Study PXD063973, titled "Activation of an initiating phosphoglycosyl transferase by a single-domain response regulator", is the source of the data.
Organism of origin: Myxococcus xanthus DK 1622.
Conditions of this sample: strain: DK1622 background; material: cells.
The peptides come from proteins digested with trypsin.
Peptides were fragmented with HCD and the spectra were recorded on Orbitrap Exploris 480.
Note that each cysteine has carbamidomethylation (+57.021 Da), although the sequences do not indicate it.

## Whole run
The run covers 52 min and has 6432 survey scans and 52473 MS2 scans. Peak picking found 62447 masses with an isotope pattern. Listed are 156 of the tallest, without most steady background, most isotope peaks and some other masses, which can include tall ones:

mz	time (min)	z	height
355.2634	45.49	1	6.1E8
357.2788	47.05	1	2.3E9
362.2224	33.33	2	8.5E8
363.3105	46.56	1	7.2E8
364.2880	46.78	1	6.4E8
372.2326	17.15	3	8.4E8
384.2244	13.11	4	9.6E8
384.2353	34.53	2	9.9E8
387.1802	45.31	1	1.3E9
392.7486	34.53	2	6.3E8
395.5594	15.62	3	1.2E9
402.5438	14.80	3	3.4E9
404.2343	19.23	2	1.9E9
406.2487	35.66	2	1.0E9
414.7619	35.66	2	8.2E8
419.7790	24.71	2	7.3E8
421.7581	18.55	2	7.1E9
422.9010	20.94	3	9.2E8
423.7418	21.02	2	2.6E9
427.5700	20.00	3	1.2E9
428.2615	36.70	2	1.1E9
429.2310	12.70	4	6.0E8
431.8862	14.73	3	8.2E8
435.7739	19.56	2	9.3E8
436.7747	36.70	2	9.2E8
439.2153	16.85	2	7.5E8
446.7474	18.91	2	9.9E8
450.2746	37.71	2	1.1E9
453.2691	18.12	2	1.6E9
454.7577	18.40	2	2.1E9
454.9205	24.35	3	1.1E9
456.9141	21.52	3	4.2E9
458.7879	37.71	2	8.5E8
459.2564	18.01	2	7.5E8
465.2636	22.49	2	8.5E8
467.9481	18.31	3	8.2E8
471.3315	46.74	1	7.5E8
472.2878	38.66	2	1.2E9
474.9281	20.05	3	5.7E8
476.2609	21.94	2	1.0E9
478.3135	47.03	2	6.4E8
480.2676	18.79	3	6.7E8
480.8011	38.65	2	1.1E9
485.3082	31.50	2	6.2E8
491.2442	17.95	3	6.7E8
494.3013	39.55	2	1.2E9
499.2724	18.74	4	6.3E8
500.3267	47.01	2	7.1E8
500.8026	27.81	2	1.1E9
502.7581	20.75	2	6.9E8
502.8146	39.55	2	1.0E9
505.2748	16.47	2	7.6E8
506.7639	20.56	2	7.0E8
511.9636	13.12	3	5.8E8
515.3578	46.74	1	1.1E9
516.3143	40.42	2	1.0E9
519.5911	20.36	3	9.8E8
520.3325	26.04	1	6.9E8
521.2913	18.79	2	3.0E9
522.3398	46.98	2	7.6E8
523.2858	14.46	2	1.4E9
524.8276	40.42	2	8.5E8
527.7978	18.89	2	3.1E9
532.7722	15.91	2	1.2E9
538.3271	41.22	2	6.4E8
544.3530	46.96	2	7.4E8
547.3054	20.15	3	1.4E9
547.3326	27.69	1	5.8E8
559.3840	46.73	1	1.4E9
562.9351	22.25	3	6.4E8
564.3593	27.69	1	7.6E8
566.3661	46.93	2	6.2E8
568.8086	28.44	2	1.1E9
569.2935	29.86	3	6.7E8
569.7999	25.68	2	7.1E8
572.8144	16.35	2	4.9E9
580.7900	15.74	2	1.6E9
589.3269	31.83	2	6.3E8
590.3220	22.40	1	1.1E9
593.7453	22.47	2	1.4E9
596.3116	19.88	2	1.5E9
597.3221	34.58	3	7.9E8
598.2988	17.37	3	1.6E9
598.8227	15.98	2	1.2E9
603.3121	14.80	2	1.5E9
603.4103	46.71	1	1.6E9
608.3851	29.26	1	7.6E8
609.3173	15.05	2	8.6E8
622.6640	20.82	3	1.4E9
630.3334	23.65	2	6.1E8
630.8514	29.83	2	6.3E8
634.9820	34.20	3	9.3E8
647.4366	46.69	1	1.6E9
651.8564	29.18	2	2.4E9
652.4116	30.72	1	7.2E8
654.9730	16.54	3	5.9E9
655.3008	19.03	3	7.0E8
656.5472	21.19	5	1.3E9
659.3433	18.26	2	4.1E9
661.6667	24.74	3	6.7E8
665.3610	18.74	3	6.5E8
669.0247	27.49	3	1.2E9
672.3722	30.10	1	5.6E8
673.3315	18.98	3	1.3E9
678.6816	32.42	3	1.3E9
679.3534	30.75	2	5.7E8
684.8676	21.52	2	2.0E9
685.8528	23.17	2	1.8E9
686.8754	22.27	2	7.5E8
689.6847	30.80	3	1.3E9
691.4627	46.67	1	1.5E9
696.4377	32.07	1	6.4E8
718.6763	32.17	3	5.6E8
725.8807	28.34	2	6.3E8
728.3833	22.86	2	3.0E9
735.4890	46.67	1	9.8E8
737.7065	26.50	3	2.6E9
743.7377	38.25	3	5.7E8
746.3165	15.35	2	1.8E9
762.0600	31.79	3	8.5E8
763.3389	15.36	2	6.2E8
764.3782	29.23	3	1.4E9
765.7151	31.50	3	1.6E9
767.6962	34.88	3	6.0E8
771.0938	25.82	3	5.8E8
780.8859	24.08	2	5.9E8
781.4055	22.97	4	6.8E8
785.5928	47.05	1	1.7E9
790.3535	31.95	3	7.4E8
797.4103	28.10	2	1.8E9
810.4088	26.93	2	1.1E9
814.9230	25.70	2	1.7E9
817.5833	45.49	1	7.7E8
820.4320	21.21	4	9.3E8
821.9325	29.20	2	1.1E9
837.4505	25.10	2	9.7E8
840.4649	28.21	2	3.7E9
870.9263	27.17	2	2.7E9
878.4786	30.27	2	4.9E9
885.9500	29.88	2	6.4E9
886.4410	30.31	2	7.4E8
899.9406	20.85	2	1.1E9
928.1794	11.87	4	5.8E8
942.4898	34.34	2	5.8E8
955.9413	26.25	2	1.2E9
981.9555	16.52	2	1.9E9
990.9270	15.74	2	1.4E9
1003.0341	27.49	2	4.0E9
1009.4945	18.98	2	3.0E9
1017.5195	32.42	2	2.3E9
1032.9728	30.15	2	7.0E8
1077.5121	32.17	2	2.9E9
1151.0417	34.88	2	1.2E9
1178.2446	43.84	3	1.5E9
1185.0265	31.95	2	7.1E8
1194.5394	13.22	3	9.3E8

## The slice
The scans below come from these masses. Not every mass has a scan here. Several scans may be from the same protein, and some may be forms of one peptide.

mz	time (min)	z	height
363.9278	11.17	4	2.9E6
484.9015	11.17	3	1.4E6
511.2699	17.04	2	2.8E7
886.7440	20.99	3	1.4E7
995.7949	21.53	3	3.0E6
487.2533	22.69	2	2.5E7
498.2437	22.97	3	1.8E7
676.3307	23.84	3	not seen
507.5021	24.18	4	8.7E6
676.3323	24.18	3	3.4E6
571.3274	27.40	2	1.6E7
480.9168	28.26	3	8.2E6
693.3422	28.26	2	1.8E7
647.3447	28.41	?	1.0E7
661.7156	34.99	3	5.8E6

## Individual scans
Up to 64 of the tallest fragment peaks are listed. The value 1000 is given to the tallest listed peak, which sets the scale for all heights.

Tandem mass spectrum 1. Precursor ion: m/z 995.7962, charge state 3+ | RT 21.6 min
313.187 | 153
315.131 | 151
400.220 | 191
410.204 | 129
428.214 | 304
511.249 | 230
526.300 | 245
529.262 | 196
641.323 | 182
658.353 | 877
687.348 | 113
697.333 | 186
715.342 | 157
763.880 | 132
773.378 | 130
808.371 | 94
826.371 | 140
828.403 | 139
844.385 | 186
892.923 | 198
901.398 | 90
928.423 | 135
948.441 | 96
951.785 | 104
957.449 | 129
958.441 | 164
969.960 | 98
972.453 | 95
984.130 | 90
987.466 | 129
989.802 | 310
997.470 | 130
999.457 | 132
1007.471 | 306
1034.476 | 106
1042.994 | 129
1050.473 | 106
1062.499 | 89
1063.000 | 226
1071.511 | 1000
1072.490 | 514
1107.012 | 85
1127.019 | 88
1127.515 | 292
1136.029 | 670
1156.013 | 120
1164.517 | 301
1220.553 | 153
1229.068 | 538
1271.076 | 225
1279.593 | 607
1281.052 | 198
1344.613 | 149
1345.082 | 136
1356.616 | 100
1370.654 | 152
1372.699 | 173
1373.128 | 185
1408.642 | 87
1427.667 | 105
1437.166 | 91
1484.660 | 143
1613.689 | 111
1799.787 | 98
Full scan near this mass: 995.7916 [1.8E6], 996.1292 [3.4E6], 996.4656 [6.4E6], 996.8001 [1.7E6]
Sequence: LGAGETWEGATQEERPEEEIDPSKAAAN
Certainty: 0.90
Also possible: nothing close
Peaks accounted for: 313.19 = int PSK, 315.13 = int GAGE, 400.22 = a5, 410.20 = b5-H2O, 428.21 = b5, 511.25 = b6-H2O, 526.30 = int PSKAAA, 529.26 = b6, 641.32 = y7-NH3, 658.35 = y7, 687.35 = a7, 697.33 = b7-H2O, 715.34 = b7, 763.88 = y14++, 773.38 = y8, 808.37 = b15++, 826.37 = b8-H2O, 828.40 = y15++, 844.39 = b8, 892.92 = y16++, 901.40 = b9, 948.44 = y17-NH3++, 972.45 = b10, 989.80 = prec-H2O+++, 1007.47 = y18++, 1034.48 = y19-NH3++, 1042.99 = y19++, 1050.47 = b19++, 1062.50 = y20-H2O++, 1063.00 = y20-NH3++, 1071.51 = y20++, 1107.01 = b20++, 1127.02 = y21-H2O++, 1127.52 = y11-NH3, 1136.03 = y21++, 1156.01 = b21-NH3++, 1164.52 = b21++, 1220.55 = y22-NH3++, 1229.07 = y22++, 1271.08 = y23-NH3++, 1279.59 = y23++, 1370.65 = y13, 1427.67 = y27-H2O++

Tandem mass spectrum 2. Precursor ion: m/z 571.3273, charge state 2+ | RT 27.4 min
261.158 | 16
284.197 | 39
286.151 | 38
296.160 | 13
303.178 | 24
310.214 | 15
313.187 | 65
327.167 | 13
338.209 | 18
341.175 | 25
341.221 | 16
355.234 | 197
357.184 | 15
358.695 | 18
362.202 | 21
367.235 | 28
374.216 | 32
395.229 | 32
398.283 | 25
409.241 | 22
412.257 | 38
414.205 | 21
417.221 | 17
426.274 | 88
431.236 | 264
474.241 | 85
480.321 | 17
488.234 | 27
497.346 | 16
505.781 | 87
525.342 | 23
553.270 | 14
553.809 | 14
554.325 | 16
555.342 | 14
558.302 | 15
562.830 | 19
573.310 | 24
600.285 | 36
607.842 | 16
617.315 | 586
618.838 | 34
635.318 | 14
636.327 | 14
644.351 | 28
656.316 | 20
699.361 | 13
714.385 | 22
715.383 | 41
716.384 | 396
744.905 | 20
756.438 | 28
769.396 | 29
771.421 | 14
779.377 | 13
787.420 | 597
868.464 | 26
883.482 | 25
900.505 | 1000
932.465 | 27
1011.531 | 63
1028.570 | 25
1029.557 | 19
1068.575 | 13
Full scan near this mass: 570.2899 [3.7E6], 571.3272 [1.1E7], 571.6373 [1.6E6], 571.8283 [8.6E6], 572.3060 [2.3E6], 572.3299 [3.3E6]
Sequence: LQLAVWGAQR
Certainty: 0.99
Also possible: nothing close
Peaks accounted for: 284.20 = int LAV, 286.15 = y2-NH3, 303.18 = y2, 313.19 = int QLA, 338.21 = b3-NH3, 355.23 = b3, 357.18 = y3-NH3, 358.70 = y6++, 374.22 = y3, 409.24 = b4-NH3, 412.26 = int QLAV, 414.21 = y4-NH3, 426.27 = b4, 431.24 = y4, 497.35 = a5, 525.34 = b5, 600.29 = y5-NH3, 617.32 = y5, 699.36 = y6-NH3, 716.38 = y6, 787.42 = y7, 883.48 = y8-NH3, 900.51 = y8, 1011.53 = y9-NH3, 1028.57 = y9
Probable co-eluting peptide: SGVTVTVQDIAAVGGGGAR (3+), giving 417.22 = y5, 474.24 = y6, 573.31 = y7, 644.35 = y8, 715.38 = y9

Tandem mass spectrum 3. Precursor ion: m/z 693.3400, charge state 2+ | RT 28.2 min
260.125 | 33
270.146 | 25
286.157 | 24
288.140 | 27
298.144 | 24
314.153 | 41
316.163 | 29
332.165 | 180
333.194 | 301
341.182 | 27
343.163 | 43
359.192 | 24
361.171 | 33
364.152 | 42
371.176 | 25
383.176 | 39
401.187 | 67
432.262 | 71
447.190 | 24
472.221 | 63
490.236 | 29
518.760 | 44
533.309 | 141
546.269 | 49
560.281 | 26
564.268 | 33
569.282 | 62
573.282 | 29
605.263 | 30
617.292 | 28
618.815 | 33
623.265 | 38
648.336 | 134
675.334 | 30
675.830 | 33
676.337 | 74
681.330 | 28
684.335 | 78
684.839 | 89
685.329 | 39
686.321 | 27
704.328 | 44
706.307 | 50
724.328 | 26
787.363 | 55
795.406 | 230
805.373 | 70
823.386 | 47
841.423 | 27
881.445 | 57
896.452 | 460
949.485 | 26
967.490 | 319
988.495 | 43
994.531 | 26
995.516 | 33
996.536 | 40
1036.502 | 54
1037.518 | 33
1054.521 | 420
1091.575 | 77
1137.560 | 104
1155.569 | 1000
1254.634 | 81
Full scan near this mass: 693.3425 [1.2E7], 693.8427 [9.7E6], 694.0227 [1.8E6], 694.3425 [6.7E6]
Sequence: MVTSATFDTVWK
Certainty: 0.99
Also possible: nothing close
Peaks accounted for: 260.13 = int TSA, 286.16 = int VW, 314.15 = b3-H2O, 316.16 = y2-NH3, 332.17 = b3, 333.19 = y2, 359.19 = int VTSA, 361.17 = int TSAT, 364.15 = int TFD, 401.19 = b4-H2O, 432.26 = y3, 472.22 = b5-H2O, 490.24 = b5, 518.76 = y9-H2O++, 533.31 = y4, 569.28 = y10-H2O++, 618.82 = y11-H2O++, 648.34 = y5, 684.34 = prec-H2O++, 684.84 = prec-H2O++ isotope, 795.41 = y6, 896.45 = y7, 949.49 = y8-H2O, 967.49 = y8, 1036.50 = y9-H2O, 1054.52 = y9, 1137.56 = y10-H2O, 1155.57 = y10, 1254.63 = y11

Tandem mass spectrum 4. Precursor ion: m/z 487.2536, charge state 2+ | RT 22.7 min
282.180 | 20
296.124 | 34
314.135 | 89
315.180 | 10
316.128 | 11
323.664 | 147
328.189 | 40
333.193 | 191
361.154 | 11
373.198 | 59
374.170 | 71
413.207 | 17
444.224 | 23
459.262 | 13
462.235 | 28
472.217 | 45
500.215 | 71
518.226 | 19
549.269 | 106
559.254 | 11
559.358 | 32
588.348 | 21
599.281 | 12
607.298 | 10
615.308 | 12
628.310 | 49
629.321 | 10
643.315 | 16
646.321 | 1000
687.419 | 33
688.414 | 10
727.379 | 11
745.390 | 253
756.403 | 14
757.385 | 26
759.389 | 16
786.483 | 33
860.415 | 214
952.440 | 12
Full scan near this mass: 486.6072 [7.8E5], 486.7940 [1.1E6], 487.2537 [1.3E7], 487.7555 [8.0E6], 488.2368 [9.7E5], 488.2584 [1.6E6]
Sequence: LDVPSEWK
Certainty: 0.99
Also possible: nothing close
Peaks accounted for: 296.12 = int PSE-H2O, 314.14 = int PSE, 315.18 = y2-H2O, 316.13 = int EW, 323.66 = y5++, 328.19 = b3, 333.19 = y2, 373.20 = y6++, 444.22 = y3-H2O, 462.24 = y3, 500.22 = int PSEW, 549.27 = y4, 628.31 = y5-H2O, 646.32 = y5, 727.38 = y6-H2O, 745.39 = y6, 860.42 = y7

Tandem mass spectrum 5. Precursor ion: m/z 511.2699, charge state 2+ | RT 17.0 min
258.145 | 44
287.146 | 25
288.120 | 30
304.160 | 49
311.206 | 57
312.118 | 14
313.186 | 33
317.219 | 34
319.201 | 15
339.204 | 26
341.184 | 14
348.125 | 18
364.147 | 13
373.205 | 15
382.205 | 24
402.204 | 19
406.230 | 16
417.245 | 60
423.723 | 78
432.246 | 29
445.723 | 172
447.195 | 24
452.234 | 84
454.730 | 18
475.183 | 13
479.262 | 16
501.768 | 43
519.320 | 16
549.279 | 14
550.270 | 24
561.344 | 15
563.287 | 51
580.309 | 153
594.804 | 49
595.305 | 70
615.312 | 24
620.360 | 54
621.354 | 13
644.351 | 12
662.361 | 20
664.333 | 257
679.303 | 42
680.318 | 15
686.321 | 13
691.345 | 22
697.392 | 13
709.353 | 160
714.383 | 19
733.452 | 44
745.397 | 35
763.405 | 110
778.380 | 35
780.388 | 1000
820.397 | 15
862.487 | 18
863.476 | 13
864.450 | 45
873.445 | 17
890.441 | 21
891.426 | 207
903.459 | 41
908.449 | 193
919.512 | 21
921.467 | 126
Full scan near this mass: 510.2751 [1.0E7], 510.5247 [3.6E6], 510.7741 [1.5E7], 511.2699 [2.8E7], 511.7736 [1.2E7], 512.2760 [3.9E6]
Sequence: IQAEYLER
Certainty: 0.99
Also possible: nothing close
Peaks accounted for: 304.16 = y2, 313.19 = b3, 417.25 = y3, 445.72 = y7-H2O++, 454.73 = y7++, 563.29 = y4-NH3, 580.31 = y4, 691.35 = y5-H2O, 709.35 = y5, 780.39 = y6, 890.44 = y7-H2O, 891.43 = y7-NH3, 908.45 = y7
Probable co-eluting peptide: VGTVTMDVAK (2+), giving 258.15 = b3, 317.22 = y3, 432.25 = y4, 664.33 = y6, 763.41 = y7, 864.45 = y8, 921.47 = y9

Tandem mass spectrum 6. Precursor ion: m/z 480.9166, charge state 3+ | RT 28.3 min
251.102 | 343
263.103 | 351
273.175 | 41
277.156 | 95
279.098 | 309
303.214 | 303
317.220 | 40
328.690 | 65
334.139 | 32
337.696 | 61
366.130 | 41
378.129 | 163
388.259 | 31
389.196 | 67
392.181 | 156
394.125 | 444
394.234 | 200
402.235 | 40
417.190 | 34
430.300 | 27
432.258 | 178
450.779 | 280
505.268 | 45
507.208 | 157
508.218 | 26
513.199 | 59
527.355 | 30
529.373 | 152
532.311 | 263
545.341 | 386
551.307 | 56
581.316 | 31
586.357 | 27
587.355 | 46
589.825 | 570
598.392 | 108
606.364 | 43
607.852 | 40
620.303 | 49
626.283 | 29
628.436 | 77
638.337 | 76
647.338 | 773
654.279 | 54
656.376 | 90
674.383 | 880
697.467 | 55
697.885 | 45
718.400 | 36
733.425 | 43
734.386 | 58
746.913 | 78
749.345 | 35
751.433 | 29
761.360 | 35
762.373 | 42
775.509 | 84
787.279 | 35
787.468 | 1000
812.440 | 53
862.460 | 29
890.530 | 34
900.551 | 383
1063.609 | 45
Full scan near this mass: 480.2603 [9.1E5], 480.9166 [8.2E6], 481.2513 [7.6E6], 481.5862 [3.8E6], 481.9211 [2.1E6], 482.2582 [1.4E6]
Sequence: FDDYLLELEKR
Certainty: 0.99
Also possible: nothing close
Peaks accounted for: 251.10 = int DY-CO, 263.10 = b2, 273.18 = y4++, 277.16 = int YL, 279.10 = int DY, 303.21 = y2, 328.69 = y5-H2O++, 337.70 = y5++, 378.13 = b3, 392.18 = int DYL, 394.13 = int DDY, 394.23 = y6++, 432.26 = y3, 450.78 = y7++, 505.27 = int DYLL, 507.21 = int DDYL, 532.31 = y8++, 545.34 = y4, 581.32 = y9-NH3++, 589.83 = y9++, 626.28 = a5, 638.34 = y10-H2O++, 647.34 = y10++, 654.28 = b5, 656.38 = y5-H2O, 674.38 = y5, 749.35 = b6-H2O, 787.47 = y6, 900.55 = y7, 1063.61 = y8

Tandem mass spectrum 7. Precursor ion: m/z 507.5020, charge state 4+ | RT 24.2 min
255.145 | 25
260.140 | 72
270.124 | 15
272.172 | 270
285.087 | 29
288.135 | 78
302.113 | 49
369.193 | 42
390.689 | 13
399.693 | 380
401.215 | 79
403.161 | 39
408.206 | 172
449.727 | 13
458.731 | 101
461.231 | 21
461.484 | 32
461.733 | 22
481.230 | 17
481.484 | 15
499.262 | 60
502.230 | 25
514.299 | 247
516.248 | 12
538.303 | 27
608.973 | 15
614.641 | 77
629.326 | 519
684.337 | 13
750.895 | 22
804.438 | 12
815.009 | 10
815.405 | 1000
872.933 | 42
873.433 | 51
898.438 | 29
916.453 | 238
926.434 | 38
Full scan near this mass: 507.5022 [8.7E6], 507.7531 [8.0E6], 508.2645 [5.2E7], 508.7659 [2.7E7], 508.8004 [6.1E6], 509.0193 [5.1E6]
Sequence: ANPDEASYRDELKPFFK
Certainty: 0.90
Also possible: nothing close
Peaks accounted for: 255.15 = a3, 461.23 = y15++++, 461.48 = y15++++ isotope, 461.73 = y15++++ 2nd isotope, 538.30 = y4, 614.64 = y15+++, 750.90 = y12++, 872.93 = y14++, 873.43 = y14++ isotope
Probable co-eluting peptide: VTWDLEPR (2+), giving 272.17 = y2, 401.22 = y3, 502.23 = b4, 514.30 = y4, 629.33 = y5, 815.41 = y6, 916.45 = y7

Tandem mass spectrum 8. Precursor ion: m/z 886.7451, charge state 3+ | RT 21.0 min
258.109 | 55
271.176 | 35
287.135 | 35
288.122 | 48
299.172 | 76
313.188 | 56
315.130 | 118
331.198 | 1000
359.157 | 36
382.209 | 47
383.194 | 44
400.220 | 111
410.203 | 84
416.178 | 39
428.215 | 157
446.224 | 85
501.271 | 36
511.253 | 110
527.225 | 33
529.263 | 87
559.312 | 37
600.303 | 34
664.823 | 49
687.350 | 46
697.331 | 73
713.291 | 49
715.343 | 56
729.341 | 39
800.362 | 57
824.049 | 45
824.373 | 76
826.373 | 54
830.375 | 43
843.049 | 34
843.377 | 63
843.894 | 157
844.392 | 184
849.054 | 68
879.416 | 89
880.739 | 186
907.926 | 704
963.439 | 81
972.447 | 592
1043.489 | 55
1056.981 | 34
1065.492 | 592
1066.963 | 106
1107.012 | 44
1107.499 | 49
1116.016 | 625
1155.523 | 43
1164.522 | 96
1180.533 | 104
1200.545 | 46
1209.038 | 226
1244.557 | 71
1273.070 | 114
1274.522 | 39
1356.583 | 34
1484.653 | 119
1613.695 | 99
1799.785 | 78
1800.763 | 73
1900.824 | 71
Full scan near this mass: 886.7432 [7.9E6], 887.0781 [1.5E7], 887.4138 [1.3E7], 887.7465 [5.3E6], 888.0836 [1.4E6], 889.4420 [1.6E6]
Against scan 1, the neutral mass is about 327.15 Da lighter. Recurring here: scan 1's b5, b6, b7, b8, b10, b20++ and b21++. Moved by the same mass, divided by the ion's charge: scan 1's y7 to 331.20 (y3 here), y8 to 446.22 (y4 here), y13 to 1043.49 (y9 here), y14++ to 600.30 (y10++ here), y15++ to 664.82 (y11++ here).
Sequence: LGAGETWEGATQEERPEEEIDPSK
Certainty: 0.99
Also possible: nothing close
Peaks accounted for: 258.11 = int QE, 271.18 = a4, 288.12 = int GET, 299.17 = b4, 313.19 = y3-H2O, 315.13 = int GAGE, 331.20 = y3, 359.16 = int TQE, 400.22 = a5, 410.20 = b5-H2O, 428.22 = b5, 446.22 = y4, 501.27 = a6, 511.25 = b6-H2O, 529.26 = b6, 559.31 = y5, 600.30 = y10++, 664.82 = y11++, 687.35 = a7, 697.33 = b7-H2O, 715.34 = b7, 729.34 = y12++, 800.36 = y7-NH3, 826.37 = b8-H2O, 843.89 = y14++, 844.39 = b8, 849.05 = y23+++, 879.42 = y15++, 880.74 = prec-H2O+++, 907.93 = y16++, 963.44 = y17-H2O++, 972.45 = b10, 1043.49 = y9, 1056.98 = y18-NH3++, 1065.49 = y18++, 1107.01 = b20++, 1107.50 = y19-NH3++, 1116.02 = y19++, 1155.52 = b21-H2O++, 1164.52 = b21++, 1180.53 = y20++, 1200.55 = y21-NH3++, 1209.04 = y21++, 1244.56 = y22++, 1273.07 = y23++

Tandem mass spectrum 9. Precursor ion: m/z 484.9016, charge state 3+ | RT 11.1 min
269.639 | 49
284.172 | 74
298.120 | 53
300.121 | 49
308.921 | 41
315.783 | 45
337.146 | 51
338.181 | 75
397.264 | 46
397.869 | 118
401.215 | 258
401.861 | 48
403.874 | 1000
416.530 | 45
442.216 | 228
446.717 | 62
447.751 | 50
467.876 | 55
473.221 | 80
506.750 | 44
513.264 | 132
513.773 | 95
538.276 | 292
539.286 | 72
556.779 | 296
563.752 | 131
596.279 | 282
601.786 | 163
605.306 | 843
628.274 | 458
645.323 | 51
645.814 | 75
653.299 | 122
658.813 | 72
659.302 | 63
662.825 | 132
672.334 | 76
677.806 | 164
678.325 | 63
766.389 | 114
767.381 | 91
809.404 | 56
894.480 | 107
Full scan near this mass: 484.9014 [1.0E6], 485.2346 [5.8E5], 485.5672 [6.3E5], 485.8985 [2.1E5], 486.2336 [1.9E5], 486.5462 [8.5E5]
Sequence: GADPSMKIDHPER
Certainty: 0.99
Also possible: nothing close
Peaks accounted for: 269.64 = y4++, 300.12 = int DPS, 401.22 = y3, 403.87 = y10+++, 442.22 = y11+++, 447.75 = y7++, 513.26 = y8++, 538.28 = y4, 556.78 = y9++, 605.31 = y10++, 653.30 = y5, 662.83 = y11++, 766.39 = y6, 894.48 = y7

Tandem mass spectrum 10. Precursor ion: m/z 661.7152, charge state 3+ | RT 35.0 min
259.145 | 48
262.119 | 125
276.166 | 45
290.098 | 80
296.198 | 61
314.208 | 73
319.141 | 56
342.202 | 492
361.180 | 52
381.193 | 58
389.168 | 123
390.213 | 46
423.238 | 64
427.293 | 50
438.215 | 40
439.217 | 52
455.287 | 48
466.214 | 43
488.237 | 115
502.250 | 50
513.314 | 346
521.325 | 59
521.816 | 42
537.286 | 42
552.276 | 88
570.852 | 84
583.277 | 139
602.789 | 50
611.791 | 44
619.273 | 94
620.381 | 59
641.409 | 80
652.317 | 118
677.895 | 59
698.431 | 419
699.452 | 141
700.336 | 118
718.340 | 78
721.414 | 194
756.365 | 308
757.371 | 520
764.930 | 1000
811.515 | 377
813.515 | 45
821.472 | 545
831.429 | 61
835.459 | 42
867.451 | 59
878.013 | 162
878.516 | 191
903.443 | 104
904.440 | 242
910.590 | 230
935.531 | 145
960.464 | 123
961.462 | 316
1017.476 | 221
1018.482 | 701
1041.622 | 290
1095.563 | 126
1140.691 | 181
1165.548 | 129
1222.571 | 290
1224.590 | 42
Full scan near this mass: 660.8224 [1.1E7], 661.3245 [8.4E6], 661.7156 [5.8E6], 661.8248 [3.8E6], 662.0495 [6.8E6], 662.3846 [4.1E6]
Sequence: LDIISSDVVMVLGKPQIR
Certainty: 0.99
Also possible: nothing close
Peaks accounted for: 290.10 = int SSD, 314.21 = a3, 342.20 = b3, 389.17 = int SSDV, 427.29 = a4, 455.29 = b4, 513.31 = y4, 570.85 = y10++, 620.38 = y11++, 641.41 = y5, 677.90 = y12++, 698.43 = y6, 721.41 = y13++, 764.93 = y14++, 811.52 = y7, 821.47 = y15++, 878.01 = y16++, 878.52 = y16++ isotope, 910.59 = y8, 935.53 = y17++, 1041.62 = y9, 1140.69 = y10
Probable co-eluting peptide: VGFGGFGFEFTR (2+), giving 276.17 = y2, 423.24 = y3, 552.28 = y4, 756.37 = y6, 960.46 = y8, 1017.48 = y9

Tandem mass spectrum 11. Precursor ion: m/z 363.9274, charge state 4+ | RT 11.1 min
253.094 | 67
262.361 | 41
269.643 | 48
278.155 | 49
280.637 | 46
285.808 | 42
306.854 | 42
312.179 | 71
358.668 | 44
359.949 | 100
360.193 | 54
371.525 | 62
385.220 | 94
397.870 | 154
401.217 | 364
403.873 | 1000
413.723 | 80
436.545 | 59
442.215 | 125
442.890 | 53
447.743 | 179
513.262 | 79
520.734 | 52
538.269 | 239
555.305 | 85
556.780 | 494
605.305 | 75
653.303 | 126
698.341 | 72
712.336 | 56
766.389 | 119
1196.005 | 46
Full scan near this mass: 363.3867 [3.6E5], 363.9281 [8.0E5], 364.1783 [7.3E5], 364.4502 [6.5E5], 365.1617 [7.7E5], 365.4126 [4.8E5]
The same neutral mass as scan 9, in a different charge state and at about the same time. Recurring here: scan 9's y5, y6, y7++, y8++, y9++, y10++, y10+++ and y11+++.
Sequence: GADPSMKIDHPER
Certainty: 0.99
Also possible: nothing close
Peaks accounted for: 253.09 = int DH, 269.64 = y4++, 371.53 = y9+++, 401.22 = y3, 403.87 = y10+++, 442.22 = y11+++, 447.74 = y7++, 513.26 = y8++, 538.27 = y4, 556.78 = y9++, 605.31 = y10++, 653.30 = y5, 698.34 = y12++, 766.39 = y6

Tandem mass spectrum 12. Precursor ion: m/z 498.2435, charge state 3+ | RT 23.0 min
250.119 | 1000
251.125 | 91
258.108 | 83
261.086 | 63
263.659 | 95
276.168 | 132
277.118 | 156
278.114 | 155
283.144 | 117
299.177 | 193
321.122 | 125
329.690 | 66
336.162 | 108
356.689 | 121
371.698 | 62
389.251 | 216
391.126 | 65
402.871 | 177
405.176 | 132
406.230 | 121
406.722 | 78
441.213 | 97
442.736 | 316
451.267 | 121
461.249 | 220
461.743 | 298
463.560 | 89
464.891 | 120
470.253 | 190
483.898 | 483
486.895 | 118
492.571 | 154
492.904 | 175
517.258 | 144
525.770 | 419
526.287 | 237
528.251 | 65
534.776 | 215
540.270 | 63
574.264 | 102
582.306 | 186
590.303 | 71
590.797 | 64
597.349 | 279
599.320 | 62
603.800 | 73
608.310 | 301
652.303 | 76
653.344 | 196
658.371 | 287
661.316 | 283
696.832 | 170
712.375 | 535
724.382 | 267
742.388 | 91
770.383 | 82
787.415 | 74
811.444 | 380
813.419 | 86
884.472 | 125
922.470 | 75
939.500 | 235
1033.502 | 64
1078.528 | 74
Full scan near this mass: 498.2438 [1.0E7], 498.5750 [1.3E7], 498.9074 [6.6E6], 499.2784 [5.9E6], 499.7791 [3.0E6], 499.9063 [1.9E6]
Sequence: NYFEQVDAHLTR
Certainty: 0.99
Also possible: nothing close
Peaks accounted for: 250.12 = a2, 258.11 = int EQ, 261.09 = b2-NH3, 263.66 = y4++, 276.17 = y2, 277.12 = int FE, 278.11 = b2, 299.18 = y5++, 356.69 = y6++, 389.25 = y3, 405.18 = int FEQ, 461.25 = y8-H2O++, 461.74 = y8-NH3++, 470.25 = y8++, 492.57 = prec-NH3+++, 492.90 = prec-NH3+++ isotope, 525.77 = y9-H2O++, 534.78 = y9++, 597.35 = y5, 608.31 = y10++, 712.38 = y6, 811.44 = y7, 922.47 = y8-NH3, 939.50 = y8

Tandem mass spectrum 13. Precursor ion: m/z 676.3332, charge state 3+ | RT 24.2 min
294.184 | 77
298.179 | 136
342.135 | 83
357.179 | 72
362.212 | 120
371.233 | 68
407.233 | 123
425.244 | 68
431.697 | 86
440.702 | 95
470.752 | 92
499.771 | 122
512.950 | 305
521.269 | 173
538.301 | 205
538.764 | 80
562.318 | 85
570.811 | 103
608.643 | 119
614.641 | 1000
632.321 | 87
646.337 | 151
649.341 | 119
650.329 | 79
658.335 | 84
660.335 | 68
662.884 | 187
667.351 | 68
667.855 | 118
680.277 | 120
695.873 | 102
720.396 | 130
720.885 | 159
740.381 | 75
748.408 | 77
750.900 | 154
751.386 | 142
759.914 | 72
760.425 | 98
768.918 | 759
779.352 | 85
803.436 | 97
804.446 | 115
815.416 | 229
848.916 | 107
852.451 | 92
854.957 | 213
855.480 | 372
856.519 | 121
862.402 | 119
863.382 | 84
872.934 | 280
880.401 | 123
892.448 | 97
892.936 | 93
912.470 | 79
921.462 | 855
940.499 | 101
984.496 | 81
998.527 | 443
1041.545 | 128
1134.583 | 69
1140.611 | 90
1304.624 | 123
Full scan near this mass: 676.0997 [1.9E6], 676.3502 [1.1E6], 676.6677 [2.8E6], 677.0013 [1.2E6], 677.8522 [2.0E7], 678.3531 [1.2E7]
Same neutral mass as scan 7, in a different charge state and at about the same time. Recurring here: that scan's y4, y12++, y14++ and y15+++.
Sequence: ANPDEASYRDELKPFFK
Certainty: 0.90
Also possible: nothing close
Peaks accounted for: 294.18 = y2, 538.30 = y4, 614.64 = y15+++, 750.90 = y12++, 815.42 = y13++, 872.93 = y14++, 921.46 = y15++

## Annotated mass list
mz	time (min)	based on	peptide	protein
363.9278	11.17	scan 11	GADPSMKIDHPER	Uncharacterized protein (Q1D4U1)
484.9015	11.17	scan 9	GADPSMKIDHPER	Uncharacterized protein (Q1D4U1)
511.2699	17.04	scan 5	IQAEYLER	Uncharacterized protein (Q1D4U1)
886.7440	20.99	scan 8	LGAGETWEGATQEERPEEEIDPSK	Uncharacterized protein (Q1D4U1)
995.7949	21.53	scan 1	LGAGETWEGATQEERPEEEIDPSKAAAN	Uncharacterized protein (Q1D4U1)
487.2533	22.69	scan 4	LDVPSEWK	Uncharacterized protein (Q1D4U1)
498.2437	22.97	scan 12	NYFEQVDAHLTR	Uncharacterized protein (Q1D4U1)
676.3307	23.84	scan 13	ANPDEASYRDELKPFFK	Uncharacterized protein (Q1D4U1)
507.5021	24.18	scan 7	ANPDEASYRDELKPFFK	Uncharacterized protein (Q1D4U1)
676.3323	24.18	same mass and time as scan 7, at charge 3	ANPDEASYRDELKPFFK	Uncharacterized protein (Q1D4U1)
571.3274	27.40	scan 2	LQLAVWGAQR	Uncharacterized protein (Q1D4U1)
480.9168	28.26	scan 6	FDDYLLELEKR	Uncharacterized protein (Q1D4U1)
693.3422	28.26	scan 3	MVTSATFDTVWK	Uncharacterized protein (Q1D4U1)
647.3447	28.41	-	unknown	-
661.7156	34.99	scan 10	LDIISSDVVMVLGKPQIR	Uncharacterized protein (Q1D4U1)

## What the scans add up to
- Scans 1, 2, 3, 4, 5, 6, 7, 8, 9, 10, 11, 12 and 13: 11 peptides of Uncharacterized protein (MXAN_4157, Q1D4U1). These scans cover residues 66-73, 79-107, 114-124, 169-196, 207-218, 232-244 and 294-329 of its 329 residues.